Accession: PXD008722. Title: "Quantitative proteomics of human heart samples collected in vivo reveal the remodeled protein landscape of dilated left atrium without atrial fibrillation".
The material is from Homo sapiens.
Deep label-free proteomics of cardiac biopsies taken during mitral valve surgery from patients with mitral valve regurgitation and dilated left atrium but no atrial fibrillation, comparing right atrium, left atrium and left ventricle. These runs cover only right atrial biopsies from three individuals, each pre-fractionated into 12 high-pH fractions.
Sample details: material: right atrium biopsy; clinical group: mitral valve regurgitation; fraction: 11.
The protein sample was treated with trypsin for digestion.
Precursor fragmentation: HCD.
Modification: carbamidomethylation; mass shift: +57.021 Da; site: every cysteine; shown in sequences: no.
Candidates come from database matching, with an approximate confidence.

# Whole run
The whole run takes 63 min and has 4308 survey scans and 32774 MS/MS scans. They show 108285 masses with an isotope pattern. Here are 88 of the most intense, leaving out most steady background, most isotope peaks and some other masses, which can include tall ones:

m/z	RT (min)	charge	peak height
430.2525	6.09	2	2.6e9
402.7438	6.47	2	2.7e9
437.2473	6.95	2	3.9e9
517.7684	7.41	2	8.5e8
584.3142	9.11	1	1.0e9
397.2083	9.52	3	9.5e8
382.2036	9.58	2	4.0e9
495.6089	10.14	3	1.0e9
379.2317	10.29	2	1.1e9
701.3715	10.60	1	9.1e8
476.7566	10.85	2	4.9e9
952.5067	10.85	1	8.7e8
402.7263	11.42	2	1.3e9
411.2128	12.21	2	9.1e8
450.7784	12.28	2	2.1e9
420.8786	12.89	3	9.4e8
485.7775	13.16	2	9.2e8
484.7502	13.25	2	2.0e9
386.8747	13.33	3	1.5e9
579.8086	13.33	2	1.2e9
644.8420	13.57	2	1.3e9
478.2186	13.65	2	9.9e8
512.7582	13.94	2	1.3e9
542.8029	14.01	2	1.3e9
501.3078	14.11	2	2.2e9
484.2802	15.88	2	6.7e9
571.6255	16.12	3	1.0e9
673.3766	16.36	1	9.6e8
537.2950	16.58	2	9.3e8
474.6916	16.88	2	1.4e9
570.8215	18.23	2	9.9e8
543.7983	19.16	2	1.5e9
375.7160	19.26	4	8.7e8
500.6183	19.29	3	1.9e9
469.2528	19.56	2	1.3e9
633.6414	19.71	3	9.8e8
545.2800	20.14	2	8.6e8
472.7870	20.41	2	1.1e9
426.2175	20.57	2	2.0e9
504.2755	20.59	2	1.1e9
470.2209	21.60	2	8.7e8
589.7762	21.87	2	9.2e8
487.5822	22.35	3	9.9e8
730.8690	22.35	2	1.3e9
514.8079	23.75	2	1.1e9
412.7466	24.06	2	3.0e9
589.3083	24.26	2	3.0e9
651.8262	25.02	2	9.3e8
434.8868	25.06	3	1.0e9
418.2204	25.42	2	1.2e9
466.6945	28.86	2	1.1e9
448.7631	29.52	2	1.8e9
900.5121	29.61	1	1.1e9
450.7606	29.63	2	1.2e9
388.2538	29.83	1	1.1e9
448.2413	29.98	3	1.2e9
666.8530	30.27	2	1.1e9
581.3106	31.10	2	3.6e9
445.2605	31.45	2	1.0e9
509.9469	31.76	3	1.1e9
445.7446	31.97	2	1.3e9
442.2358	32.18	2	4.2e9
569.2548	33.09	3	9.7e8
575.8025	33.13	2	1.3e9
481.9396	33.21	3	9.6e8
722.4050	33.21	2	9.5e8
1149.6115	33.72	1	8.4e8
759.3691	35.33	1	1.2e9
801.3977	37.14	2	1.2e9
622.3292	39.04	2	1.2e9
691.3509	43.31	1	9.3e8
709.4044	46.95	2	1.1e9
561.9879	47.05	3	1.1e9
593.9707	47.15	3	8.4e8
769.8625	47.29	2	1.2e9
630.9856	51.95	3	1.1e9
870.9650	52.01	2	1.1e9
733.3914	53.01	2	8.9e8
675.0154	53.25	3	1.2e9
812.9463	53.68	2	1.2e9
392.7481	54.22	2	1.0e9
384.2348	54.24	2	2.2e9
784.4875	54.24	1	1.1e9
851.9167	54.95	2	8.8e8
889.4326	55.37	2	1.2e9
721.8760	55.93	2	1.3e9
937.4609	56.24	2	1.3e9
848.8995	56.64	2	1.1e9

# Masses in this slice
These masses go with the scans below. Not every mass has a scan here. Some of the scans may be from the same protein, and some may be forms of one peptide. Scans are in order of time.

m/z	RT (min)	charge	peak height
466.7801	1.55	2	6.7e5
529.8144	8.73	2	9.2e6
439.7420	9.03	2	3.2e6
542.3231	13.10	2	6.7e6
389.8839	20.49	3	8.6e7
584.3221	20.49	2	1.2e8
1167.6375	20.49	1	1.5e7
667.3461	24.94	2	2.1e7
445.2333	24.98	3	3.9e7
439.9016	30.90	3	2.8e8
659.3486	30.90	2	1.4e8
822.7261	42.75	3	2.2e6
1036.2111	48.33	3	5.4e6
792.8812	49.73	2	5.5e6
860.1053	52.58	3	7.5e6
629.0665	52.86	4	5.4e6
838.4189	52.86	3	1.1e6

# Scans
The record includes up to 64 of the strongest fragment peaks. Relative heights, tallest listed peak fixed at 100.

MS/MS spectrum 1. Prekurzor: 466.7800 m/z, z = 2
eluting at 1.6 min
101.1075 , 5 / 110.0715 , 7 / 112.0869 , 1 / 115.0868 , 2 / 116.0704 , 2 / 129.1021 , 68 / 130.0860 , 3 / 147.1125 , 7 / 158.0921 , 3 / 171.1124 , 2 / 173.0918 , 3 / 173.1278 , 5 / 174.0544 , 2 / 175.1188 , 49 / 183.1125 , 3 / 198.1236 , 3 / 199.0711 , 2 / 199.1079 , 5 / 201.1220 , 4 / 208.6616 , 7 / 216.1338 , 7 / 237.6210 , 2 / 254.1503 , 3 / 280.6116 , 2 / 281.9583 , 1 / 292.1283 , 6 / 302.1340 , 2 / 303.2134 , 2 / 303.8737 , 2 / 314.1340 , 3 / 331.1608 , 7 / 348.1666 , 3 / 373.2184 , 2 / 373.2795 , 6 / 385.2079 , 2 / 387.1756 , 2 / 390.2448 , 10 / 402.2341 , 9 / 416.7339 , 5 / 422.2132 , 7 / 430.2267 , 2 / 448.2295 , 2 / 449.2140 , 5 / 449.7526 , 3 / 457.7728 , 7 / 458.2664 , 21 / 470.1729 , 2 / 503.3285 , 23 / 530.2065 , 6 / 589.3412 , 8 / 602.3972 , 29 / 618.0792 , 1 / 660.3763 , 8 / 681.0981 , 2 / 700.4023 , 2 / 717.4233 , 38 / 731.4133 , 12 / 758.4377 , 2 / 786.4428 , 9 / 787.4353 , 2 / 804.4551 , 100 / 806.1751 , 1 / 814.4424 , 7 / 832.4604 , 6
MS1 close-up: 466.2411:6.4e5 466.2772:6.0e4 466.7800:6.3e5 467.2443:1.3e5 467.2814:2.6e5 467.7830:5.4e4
Peak identities: a1 = 101.1075, immonium R-NH3 = 112.0869, y1-NH3 = 158.0921, y1 = 175.1188, b2-H2O = 198.1236, b2-NH3 = 199.1079, b2 = 216.1338, internal-SDV = 302.1340, y2 = 303.2134, b3-NH3 = 314.1340, b3 = 331.1608, y3-NH3 = 373.2184, y3 = 390.2448, a4 = 402.2341, b4 = 430.2267, precursor-H2O(2+) = 457.7728, precursor-NH3(2+) = 458.2664, y4 = 503.3285, y5 = 602.3972, y6-NH3 = 700.4023, y6 = 717.4233, b7 = 758.4377, y7-H2O = 786.4428, y7-NH3 = 787.4353, y7 = 804.4551
Call: KSDVISKR
Conf.: 99%
Further peaks fit a co-eluting peptide: VTAAGQTKR, charge 2, m/z 466.27; its peaks: b2 = 201.1220, y5 = 589.3412, y6 = 660.3763, y7 = 731.4133, y8 = 832.4604

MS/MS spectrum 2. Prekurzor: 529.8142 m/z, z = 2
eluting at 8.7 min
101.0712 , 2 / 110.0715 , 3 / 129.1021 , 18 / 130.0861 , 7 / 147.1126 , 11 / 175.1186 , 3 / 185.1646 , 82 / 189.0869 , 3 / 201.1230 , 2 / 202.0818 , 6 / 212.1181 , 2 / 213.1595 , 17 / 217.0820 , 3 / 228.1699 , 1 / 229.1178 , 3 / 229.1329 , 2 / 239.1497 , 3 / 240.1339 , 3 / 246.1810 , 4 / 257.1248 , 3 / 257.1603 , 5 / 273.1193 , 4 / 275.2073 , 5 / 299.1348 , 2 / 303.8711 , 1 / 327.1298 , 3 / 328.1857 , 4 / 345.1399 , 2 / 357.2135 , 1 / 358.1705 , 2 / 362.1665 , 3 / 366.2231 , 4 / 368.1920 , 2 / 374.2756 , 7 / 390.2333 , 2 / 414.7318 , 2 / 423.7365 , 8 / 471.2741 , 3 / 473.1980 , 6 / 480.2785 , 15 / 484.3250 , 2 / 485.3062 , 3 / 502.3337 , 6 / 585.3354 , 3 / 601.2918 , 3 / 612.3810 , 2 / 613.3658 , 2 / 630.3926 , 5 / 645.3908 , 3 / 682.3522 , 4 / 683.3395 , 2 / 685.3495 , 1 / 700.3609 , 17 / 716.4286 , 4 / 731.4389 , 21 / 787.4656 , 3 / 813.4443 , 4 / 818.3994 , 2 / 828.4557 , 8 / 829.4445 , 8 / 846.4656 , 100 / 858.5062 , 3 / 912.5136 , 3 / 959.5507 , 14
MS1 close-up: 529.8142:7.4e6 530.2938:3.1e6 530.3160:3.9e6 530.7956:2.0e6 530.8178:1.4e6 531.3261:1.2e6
Peak identities: immonium Q = 101.0712, y1-H2O = 129.1021, y1-NH3 = 130.0861, y1 = 147.1126, a2 = 185.1646, internal-DT-CO = 189.0869, internal-ID-CO = 201.1230, b2 = 213.1595, internal-DT = 217.0820, y2-H2O = 228.1699, internal-ID = 229.1178, y2 = 246.1810, internal-QQ = 257.1248, internal-QK = 257.1603, internal-DTQ-H2O = 327.1298, b3 = 328.1857, internal-DTQ = 345.1399, internal-TQQ = 358.1705, y6(2+) = 366.2231, y3 = 374.2756, y7-H2O(2+) = 414.7318, y7(2+) = 423.7365, y8-H2O(2+) = 471.2741, internal-DTQQ = 473.1980, y8(2+) = 480.2785, y4-H2O = 484.3250, y4-NH3 = 485.3062, y4 = 502.3337, y5-NH3 = 613.3658, y5 = 630.3926, b6 = 685.3495, y6 = 731.4389, b7 = 813.4443, y7-H2O = 828.4557, y7-NH3 = 829.4445, y7 = 846.4656, b8 = 912.5136, y8 = 959.5507
Call: VIDTQQKVK
Conf.: 99%

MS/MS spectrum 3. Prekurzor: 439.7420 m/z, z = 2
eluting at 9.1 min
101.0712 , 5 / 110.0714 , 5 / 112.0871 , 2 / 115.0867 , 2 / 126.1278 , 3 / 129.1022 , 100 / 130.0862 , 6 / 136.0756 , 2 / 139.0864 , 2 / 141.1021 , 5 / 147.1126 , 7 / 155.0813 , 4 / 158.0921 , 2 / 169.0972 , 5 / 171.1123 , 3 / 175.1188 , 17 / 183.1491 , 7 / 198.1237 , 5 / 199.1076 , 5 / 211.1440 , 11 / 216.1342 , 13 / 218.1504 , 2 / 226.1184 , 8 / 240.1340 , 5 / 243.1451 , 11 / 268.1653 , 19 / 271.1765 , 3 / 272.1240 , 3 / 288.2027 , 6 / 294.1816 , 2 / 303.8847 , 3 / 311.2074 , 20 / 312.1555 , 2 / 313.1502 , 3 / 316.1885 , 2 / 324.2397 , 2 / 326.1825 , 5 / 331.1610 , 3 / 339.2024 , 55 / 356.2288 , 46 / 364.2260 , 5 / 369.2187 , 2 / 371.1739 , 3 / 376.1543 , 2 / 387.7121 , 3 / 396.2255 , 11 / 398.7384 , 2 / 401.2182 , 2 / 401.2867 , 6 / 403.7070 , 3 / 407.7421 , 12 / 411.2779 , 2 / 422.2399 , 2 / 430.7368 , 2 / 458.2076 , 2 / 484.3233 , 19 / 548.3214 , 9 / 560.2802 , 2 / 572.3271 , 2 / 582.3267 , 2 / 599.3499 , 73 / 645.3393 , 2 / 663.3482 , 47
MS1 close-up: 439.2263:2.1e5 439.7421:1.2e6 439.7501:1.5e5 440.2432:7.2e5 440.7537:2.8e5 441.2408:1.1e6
Peak identities: immonium R-NH3 = 112.0871, y1-NH3 = 158.0921, y1 = 175.1188, b2-H2O = 198.1237, b2-NH3 = 199.1076, b2 = 216.1342, y2-NH3 = 271.1765, y2 = 288.2027, b3-H2O = 313.1502, b3 = 331.1610, y6-CH4SO(2+) = 364.2260, internal-DM[Oxidation]I = 376.1543, y6-NH3(2+) = 387.7121, y6(2+) = 396.2255, y3 = 401.2867, precursor-CH4SO(2+) = 407.7421, precursor-H2O(2+) = 430.7368, y4-CH4SO = 484.3233, y4 = 548.3214, y5-CH4SO = 599.3499, y5-H2O = 645.3393, y5 = 663.3482
Call: SKDM[Oxidation]IIR
Conf.: 99%

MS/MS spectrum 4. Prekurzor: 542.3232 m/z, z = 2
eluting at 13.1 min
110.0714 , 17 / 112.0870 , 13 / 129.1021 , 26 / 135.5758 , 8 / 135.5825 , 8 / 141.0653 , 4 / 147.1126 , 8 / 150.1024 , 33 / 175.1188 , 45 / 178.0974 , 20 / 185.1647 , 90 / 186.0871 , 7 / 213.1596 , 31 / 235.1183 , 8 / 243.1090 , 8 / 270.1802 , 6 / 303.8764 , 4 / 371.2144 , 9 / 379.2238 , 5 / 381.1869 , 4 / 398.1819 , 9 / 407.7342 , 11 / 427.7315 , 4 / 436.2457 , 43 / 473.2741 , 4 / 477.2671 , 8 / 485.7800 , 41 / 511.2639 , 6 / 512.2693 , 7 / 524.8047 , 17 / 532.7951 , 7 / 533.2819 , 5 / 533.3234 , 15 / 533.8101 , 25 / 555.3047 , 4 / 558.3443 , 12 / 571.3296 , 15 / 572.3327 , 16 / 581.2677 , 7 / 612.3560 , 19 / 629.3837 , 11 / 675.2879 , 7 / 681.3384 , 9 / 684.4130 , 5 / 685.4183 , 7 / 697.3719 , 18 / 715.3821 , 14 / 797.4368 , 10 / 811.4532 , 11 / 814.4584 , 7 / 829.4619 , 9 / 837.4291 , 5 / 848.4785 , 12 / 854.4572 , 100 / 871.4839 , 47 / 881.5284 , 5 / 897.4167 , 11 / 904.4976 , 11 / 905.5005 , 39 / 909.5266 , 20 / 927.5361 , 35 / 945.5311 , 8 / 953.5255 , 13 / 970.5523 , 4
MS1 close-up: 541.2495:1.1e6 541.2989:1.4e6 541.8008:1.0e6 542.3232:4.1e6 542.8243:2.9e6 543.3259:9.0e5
Peak identities: immonium R-NH3 = 112.0870, y1 = 175.1188, a2 = 185.1647, internal-GQ = 186.0871, b2 = 213.1596, internal-GGQ = 243.1090, b3 = 270.1802, y3-NH3 = 371.2144, y7(2+) = 379.2238, y8(2+) = 407.7342, y9-NH3(2+) = 427.7315, y9(2+) = 436.2457, y10-NH3(2+) = 477.2671, y10(2+) = 485.7800, precursor-NH3(2+) = 533.8101, y5 = 558.3443, y6-NH3 = 612.3560, y6 = 629.3837, y8-NH3 = 797.4368, y8 = 814.4584, y9-NH3 = 854.4572, y9 = 871.4839, a10 = 881.5284, b10 = 909.5266, y10-NH3 = 953.5255, y10 = 970.5523
Call: LVGGQAGLGRR
Conf.: 99%

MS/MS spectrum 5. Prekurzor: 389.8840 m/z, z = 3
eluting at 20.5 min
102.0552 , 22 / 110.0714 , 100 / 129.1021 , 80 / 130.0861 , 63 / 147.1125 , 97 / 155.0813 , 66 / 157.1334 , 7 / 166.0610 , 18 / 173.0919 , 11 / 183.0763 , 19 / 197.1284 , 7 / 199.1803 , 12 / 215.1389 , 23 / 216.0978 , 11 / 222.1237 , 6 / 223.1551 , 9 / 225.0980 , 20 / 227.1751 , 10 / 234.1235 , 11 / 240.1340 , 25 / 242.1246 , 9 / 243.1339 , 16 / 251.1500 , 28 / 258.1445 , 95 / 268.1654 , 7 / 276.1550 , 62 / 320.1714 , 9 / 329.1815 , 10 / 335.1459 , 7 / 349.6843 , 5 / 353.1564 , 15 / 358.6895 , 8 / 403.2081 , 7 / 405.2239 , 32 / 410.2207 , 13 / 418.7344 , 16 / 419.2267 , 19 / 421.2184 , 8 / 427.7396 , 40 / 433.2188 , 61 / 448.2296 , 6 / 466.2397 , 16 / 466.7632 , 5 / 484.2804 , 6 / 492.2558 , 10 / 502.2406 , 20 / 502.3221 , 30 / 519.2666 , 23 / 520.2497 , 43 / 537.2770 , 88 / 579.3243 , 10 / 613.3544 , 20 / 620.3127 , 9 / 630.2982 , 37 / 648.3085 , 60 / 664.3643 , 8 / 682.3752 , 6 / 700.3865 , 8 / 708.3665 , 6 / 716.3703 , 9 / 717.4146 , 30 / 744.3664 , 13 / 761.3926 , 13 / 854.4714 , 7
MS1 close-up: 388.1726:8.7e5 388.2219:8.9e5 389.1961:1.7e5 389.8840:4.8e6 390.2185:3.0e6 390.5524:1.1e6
Peak identities: a1 = 102.0552, immonium H = 110.0714, y1-H2O = 129.1021, y1-NH3 = 130.0861, y1 = 147.1125, a2 = 173.0919, b2-H2O = 183.0763, internal-LL-CO = 199.1803, internal-LE-CO = 215.1389, internal-SQ = 216.0978, internal-IH-CO = 223.1551, internal-HS = 225.0980, internal-LL = 227.1751, internal-LE = 243.1339, internal-IH = 251.1500, y2-H2O = 258.1445, y2 = 276.1550, internal-SQL = 329.1815, internal-HSQ-H2O = 335.1459, internal-HSQ = 353.1564, y7-H2O(2+) = 418.7344, y7-NH3(2+) = 419.2267, y7(2+) = 427.7396, b4-H2O = 433.2188, internal-IHSQ = 466.2397, y8(2+) = 484.2804, y4 = 502.3221, b5-H2O = 520.2497, y5-NH3 = 613.3544, b6-H2O = 648.3085, y6-NH3 = 700.3865, y6 = 717.4146, b7-H2O = 761.3926, y7 = 854.4714
Call: EAIHSQLLEK
Conf.: 99%

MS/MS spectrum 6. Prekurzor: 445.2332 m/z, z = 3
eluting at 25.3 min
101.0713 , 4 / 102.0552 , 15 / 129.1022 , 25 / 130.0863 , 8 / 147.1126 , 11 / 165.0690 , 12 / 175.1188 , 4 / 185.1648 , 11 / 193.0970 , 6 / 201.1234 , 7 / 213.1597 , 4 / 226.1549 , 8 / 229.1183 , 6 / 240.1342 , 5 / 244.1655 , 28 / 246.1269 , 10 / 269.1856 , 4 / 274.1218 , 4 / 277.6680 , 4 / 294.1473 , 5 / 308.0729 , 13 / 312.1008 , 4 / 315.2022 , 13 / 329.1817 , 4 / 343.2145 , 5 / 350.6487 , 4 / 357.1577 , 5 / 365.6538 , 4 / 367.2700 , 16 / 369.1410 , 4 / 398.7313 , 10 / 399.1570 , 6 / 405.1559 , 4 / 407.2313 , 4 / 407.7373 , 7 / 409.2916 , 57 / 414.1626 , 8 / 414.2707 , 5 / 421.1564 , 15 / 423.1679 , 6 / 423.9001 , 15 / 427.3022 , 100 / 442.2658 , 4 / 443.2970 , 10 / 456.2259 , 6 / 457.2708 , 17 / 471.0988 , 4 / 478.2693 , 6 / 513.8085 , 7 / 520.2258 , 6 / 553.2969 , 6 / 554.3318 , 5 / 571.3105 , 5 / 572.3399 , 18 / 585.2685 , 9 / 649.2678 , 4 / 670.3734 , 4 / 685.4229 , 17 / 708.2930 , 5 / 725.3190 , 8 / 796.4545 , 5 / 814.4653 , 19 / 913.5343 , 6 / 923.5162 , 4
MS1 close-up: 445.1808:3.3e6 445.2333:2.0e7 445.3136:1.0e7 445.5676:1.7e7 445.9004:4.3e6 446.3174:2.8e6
Peak identities: immonium E = 102.0552, y1-H2O = 129.1022, y1-NH3 = 130.0863, y1 = 147.1126, y2-H2O = 226.1549, y2 = 244.1655, y5-H2O(2+) = 277.6680, b2 = 308.0729, y3 = 315.2022, internal-EKA = 329.1817, y6(2+) = 343.2145, b3-CH4SO = 357.1577, y7-H2O(2+) = 398.7313, y7(2+) = 407.7373, b3 = 421.1564, precursor-CH4SO(3+) = 423.9001, internal-IEKA = 442.2658, y4 = 443.2970, b4-CH4SO = 456.2259, y8(2+) = 457.2708, y9(2+) = 513.8085, b4 = 520.2258, y5-H2O = 554.3318, y5 = 572.3399, b5-CH4SO = 585.2685, b5 = 649.2678, y6 = 685.4229, y7-H2O = 796.4545, y7 = 814.4653, y8 = 913.5343
Call: M[Oxidation]CLVEIEKAPK
Conf.: 99%

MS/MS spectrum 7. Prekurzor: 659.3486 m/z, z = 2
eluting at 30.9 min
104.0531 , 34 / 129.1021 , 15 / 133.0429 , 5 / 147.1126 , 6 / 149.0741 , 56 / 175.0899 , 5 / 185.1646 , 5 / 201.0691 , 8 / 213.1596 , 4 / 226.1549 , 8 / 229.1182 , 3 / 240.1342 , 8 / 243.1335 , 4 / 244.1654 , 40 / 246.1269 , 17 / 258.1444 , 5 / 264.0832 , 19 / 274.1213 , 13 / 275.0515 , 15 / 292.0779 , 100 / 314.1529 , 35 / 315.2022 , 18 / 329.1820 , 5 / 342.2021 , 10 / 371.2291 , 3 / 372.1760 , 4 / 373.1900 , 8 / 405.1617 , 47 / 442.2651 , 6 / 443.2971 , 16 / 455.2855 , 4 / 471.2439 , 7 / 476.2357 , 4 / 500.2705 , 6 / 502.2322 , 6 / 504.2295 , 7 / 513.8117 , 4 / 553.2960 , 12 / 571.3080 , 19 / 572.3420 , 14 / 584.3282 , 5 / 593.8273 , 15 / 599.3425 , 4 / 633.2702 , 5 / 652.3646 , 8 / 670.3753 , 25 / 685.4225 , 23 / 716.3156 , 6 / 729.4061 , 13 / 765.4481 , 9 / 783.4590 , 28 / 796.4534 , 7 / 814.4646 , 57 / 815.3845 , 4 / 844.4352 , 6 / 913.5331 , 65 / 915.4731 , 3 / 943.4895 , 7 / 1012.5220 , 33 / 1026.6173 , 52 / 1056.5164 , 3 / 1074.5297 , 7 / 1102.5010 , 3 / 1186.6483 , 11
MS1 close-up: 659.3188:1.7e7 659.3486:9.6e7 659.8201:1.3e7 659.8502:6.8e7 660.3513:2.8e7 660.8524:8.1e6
Against scan 6, the neutral mass is about 16.00 Da lighter. Shared peaks include scan 6's y2, y3, y4, y5, y6, y7, y8 and y9(2+). Shifted by that mass: that scan's b2 to 292.0779, b3 to 405.1617, b4 to 504.2295, b5 to 633.2702.
Peak identities: immonium M = 104.0531, y1-H2O = 129.1021, immonium C(cam) = 133.0429, y1 = 147.1126, internal-LV-CO = 185.1646, internal-LV = 213.1596, y2-H2O = 226.1549, internal-VE = 229.1182, internal-EK-H2O = 240.1342, internal-EI = 243.1335, y2 = 244.1654, internal-CL-CO = 246.1269, internal-EK = 258.1444, a2 = 264.0832, internal-CL = 274.1213, b2 = 292.0779, y3 = 315.2022, internal-EKA = 329.1820, internal-LVE = 342.2021, internal-IEK = 371.2291, internal-EIE = 372.1760, internal-CLV = 373.1900, b3 = 405.1617, internal-IEKA = 442.2651, y4 = 443.2971, internal-LVEI = 455.2855, internal-VEIE = 471.2439, a4 = 476.2357, internal-EIEK = 500.2705, internal-CLVE = 502.2322, b4 = 504.2295, y9(2+) = 513.8117, y5 = 572.3420, y10(2+) = 593.8273, b5 = 633.2702, y6 = 685.4225, y7-H2O = 796.4534, y7 = 814.4646, y8 = 913.5331, y9 = 1026.6173, b9-H2O = 1056.5164, b9 = 1074.5297, y10 = 1186.6483
Call: MCLVEIEKAPK
Conf.: 99%
Further peaks fit a co-eluting peptide: SAM[Oxidation]PADAPLCLR, charge 2, m/z 659.32; its peaks: y6 = 729.4061, y7 = 844.4352, y8 = 915.4731, y9 = 1012.5220

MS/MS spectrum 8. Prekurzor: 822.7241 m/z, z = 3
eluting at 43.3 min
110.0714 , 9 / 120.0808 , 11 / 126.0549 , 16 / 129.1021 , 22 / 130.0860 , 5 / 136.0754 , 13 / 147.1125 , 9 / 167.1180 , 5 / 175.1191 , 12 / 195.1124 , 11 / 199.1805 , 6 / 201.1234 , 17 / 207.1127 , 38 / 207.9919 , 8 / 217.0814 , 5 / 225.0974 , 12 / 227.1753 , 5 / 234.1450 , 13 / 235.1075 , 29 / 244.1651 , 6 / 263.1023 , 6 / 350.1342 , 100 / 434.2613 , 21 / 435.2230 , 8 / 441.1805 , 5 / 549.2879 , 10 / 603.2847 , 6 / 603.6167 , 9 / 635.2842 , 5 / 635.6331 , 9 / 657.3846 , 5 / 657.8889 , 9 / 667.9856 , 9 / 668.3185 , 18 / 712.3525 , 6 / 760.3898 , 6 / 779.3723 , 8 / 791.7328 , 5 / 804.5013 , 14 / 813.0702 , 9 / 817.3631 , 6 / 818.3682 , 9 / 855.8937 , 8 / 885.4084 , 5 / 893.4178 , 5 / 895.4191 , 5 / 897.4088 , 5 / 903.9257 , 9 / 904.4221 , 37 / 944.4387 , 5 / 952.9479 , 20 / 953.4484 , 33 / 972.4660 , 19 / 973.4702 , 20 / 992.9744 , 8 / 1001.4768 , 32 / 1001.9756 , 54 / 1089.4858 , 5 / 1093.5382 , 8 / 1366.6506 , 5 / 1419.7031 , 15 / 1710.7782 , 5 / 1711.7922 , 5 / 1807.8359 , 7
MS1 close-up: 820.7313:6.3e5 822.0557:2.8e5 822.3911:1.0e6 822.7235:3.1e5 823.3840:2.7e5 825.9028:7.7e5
Peak identities: no assignments
Call: no confident match

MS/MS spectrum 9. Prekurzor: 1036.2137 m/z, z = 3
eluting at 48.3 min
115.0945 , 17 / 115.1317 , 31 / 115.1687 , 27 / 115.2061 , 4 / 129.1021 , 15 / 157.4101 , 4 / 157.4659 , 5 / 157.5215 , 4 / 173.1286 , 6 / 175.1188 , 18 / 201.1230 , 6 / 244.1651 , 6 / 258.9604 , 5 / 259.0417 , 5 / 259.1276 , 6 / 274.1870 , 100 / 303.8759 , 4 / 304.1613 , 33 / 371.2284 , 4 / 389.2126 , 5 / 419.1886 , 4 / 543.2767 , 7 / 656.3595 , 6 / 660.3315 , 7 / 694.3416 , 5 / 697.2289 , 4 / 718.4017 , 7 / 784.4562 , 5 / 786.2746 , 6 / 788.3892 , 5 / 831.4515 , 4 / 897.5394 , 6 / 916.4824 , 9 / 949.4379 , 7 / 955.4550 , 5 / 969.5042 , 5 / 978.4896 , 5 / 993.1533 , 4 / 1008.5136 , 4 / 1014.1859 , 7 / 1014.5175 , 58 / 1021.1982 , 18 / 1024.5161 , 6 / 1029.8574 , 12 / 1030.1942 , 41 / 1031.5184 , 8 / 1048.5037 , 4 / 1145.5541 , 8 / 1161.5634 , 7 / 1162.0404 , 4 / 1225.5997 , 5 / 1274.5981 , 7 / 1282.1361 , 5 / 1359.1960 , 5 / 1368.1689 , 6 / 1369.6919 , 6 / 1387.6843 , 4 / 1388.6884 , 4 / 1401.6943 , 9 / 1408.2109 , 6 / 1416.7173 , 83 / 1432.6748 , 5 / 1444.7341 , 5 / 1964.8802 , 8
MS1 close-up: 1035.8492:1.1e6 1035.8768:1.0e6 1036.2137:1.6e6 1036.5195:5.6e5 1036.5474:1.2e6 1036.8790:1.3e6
Peak identities: a2 = 173.1286, y1 = 175.1188, b2 = 201.1230, y2 = 274.1870, y3 = 389.2126, y12(2+) = 718.4017, y14(2+) = 831.4515, b17(2+) = 978.4896, precursor-NH3(3+) = 1030.1942, b24(2+) = 1359.1960, b25-NH3(2+) = 1408.2109, b25(2+) = 1416.7173, b13 = 1444.7341
Call: TVGQCLETTAQRVPEREALVVLHEDVR isolated at M+1
Conf.: 90%

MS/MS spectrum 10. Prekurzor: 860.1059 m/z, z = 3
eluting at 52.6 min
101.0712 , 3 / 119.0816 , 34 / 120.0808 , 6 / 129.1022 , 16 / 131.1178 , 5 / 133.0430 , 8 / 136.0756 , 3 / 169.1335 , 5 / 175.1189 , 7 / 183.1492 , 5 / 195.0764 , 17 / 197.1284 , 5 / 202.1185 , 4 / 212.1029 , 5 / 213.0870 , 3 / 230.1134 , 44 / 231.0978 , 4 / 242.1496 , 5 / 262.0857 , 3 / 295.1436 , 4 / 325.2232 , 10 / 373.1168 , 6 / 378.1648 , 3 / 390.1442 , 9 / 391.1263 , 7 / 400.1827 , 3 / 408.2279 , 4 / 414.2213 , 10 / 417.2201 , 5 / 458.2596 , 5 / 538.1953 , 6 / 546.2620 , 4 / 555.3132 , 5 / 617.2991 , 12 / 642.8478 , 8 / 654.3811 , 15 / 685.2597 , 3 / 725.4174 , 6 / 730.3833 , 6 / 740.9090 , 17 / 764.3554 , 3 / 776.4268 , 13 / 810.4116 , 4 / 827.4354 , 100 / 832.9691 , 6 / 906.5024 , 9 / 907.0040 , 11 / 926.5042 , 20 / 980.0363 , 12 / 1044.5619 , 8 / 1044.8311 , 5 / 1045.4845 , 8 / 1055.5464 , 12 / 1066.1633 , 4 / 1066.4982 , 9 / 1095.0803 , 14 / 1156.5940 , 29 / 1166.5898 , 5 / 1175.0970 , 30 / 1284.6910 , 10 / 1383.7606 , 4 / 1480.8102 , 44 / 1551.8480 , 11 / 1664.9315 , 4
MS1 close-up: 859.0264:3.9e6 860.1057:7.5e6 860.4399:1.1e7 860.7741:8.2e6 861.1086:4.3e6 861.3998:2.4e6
Peak identities: immonium Q = 101.0712, immonium F = 120.0808, immonium C(cam) = 133.0430, internal-PV-CO = 169.1335, y1 = 175.1189, internal-PV = 197.1284, a2 = 202.1185, b2-H2O = 212.1029, b2-NH3 = 213.0870, b2 = 230.1134, internal-TE = 231.0978, internal-CT = 262.0857, internal-FF = 295.1436, internal-PVK = 325.2232, b3-NH3 = 373.1168, internal-TEF = 378.1648, b3 = 390.1442, internal-CTE = 391.1263, internal-FFL = 408.2279, y7(2+) = 414.2213, y3 = 417.2201, internal-VKTE = 458.2596, internal-CTEF = 538.1953, y4 = 546.2620, internal-PVKTE = 555.3132, y5 = 617.2991, y11(2+) = 642.8478, internal-PVKTEV = 654.3811, y6 = 730.3833, y13(2+) = 740.9090, y14(2+) = 776.4268, y7-NH3 = 810.4116, y7 = 827.4354, y15(2+) = 832.9691, y16(2+) = 906.5024, y16(2+) iso1 = 907.0040, y8 = 926.5042, y17(2+) = 980.0363, y18(2+) = 1044.5619, y9 = 1055.5464, y19(2+) = 1095.0803, y10 = 1156.5940, y20-NH3(2+) = 1166.5898, y20(2+) = 1175.0970, y11 = 1284.6910, y12 = 1383.7606, y13 = 1480.8102, y14 = 1551.8480, y15 = 1664.9315
Call: TQCTEFFLAPVKTEVPLAENQR
Conf.: 99%

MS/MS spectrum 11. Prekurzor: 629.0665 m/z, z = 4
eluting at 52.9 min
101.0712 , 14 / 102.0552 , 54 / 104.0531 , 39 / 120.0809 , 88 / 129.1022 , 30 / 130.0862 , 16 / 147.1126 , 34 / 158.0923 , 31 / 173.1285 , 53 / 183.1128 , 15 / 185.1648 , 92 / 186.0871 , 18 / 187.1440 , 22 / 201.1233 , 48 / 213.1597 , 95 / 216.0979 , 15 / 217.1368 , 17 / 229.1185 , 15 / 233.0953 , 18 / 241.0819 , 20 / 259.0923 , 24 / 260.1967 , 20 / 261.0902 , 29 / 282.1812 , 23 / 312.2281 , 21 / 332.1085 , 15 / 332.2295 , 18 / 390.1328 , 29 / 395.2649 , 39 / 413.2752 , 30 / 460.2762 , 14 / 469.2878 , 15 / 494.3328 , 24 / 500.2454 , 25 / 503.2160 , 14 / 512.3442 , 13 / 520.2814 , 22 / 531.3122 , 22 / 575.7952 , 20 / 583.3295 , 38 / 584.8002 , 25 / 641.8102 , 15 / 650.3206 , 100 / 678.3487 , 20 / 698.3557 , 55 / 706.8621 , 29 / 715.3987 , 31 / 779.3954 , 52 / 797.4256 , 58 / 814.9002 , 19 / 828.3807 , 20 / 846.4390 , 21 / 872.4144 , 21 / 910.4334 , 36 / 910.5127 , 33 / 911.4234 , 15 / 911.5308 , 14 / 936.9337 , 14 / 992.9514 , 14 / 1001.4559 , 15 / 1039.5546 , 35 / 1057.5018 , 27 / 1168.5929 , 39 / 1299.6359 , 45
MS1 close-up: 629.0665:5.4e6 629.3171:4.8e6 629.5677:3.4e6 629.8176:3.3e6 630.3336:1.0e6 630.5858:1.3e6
Peak identities: immonium E = 102.0552, immonium M = 104.0531, y1-H2O = 129.1022, y1-NH3 = 130.0862, y1 = 147.1126, internal-VT-CO = 173.1285, internal-VT-H2O = 183.1128, a2 = 185.1648, internal-VT = 201.1233, b2 = 213.1597, internal-VE = 229.1185, internal-ME-CO = 233.0953, internal-EE-H2O = 241.0819, internal-EE = 259.0923, internal-ME = 261.0902, b3 = 312.2281, internal-DDT = 332.1085, y3 = 332.2295, internal-MEE = 390.1328, b4-H2O = 395.2649, b4 = 413.2752, y4 = 469.2878, b5-H2O = 494.3328, internal-IMEE = 503.2160, b5 = 512.3442, y9(2+) = 520.2814, y10-H2O(2+) = 575.7952, y5 = 583.3295, y10(2+) = 584.8002, y11-NH3(2+) = 641.8102, y11(2+) = 650.3206, y6 = 698.3557, y12(2+) = 706.8621, y7 = 797.4256, y14(2+) = 814.9002, y15(2+) = 872.4144, y8 = 910.5127, y16(2+) = 936.9337, y17-NH3(2+) = 992.9514, y17(2+) = 1001.4559, y9 = 1039.5546, y10 = 1168.5929, y11 = 1299.6359
Call: VLVTVEEDDTIMEELVDNHGKK
Conf.: 99%

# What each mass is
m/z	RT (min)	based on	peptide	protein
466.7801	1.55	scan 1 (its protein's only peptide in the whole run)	KSDVISKR	COQ10B (rests on one peptide)
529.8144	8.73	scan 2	VIDTQQKVK	PFDN1
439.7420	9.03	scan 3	SKDM[Oxidation]IIR	ACSF2
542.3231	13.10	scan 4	LVGGQAGLGRR	EMILIN1
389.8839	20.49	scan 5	EAIHSQLLEK	PFDN1
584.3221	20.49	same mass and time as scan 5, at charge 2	EAIHSQLLEK	PFDN1
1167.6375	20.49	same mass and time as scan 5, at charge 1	EAIHSQLLEK	PFDN1
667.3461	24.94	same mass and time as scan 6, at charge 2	M[Oxidation]CLVEIEKAPK	NDUFS1
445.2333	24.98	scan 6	M[Oxidation]CLVEIEKAPK	NDUFS1
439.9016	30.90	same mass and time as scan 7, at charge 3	MCLVEIEKAPK	NDUFS1
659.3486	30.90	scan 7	MCLVEIEKAPK	NDUFS1
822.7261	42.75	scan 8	unlabelled	-
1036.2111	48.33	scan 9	TVGQCLETTAQRVPEREALVVLHEDVR isolated at M+1	ACSF2
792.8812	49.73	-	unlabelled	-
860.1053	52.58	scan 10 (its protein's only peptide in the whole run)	TQCTEFFLAPVKTEVPLAENQR	SYNPO2 (rests on one peptide)
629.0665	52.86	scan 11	VLVTVEEDDTIMEELVDNHGKK	NANS
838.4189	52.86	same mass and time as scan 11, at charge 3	VLVTVEEDDTIMEELVDNHGKK	NANS

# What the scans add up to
- Scans 2 and 5: 2 peptides of Prefoldin subunit 1 (PFDN1, O60925). These scans cover residues 20-28 and 74-83 of its 122 residues.
- Scans 3 and 9: 2 peptides of Medium-chain acyl-CoA ligase ACSF2, mitochondrial (ACSF2, Q96CM8). These scans cover residues 73-99 and 509-515 of its 615 residues.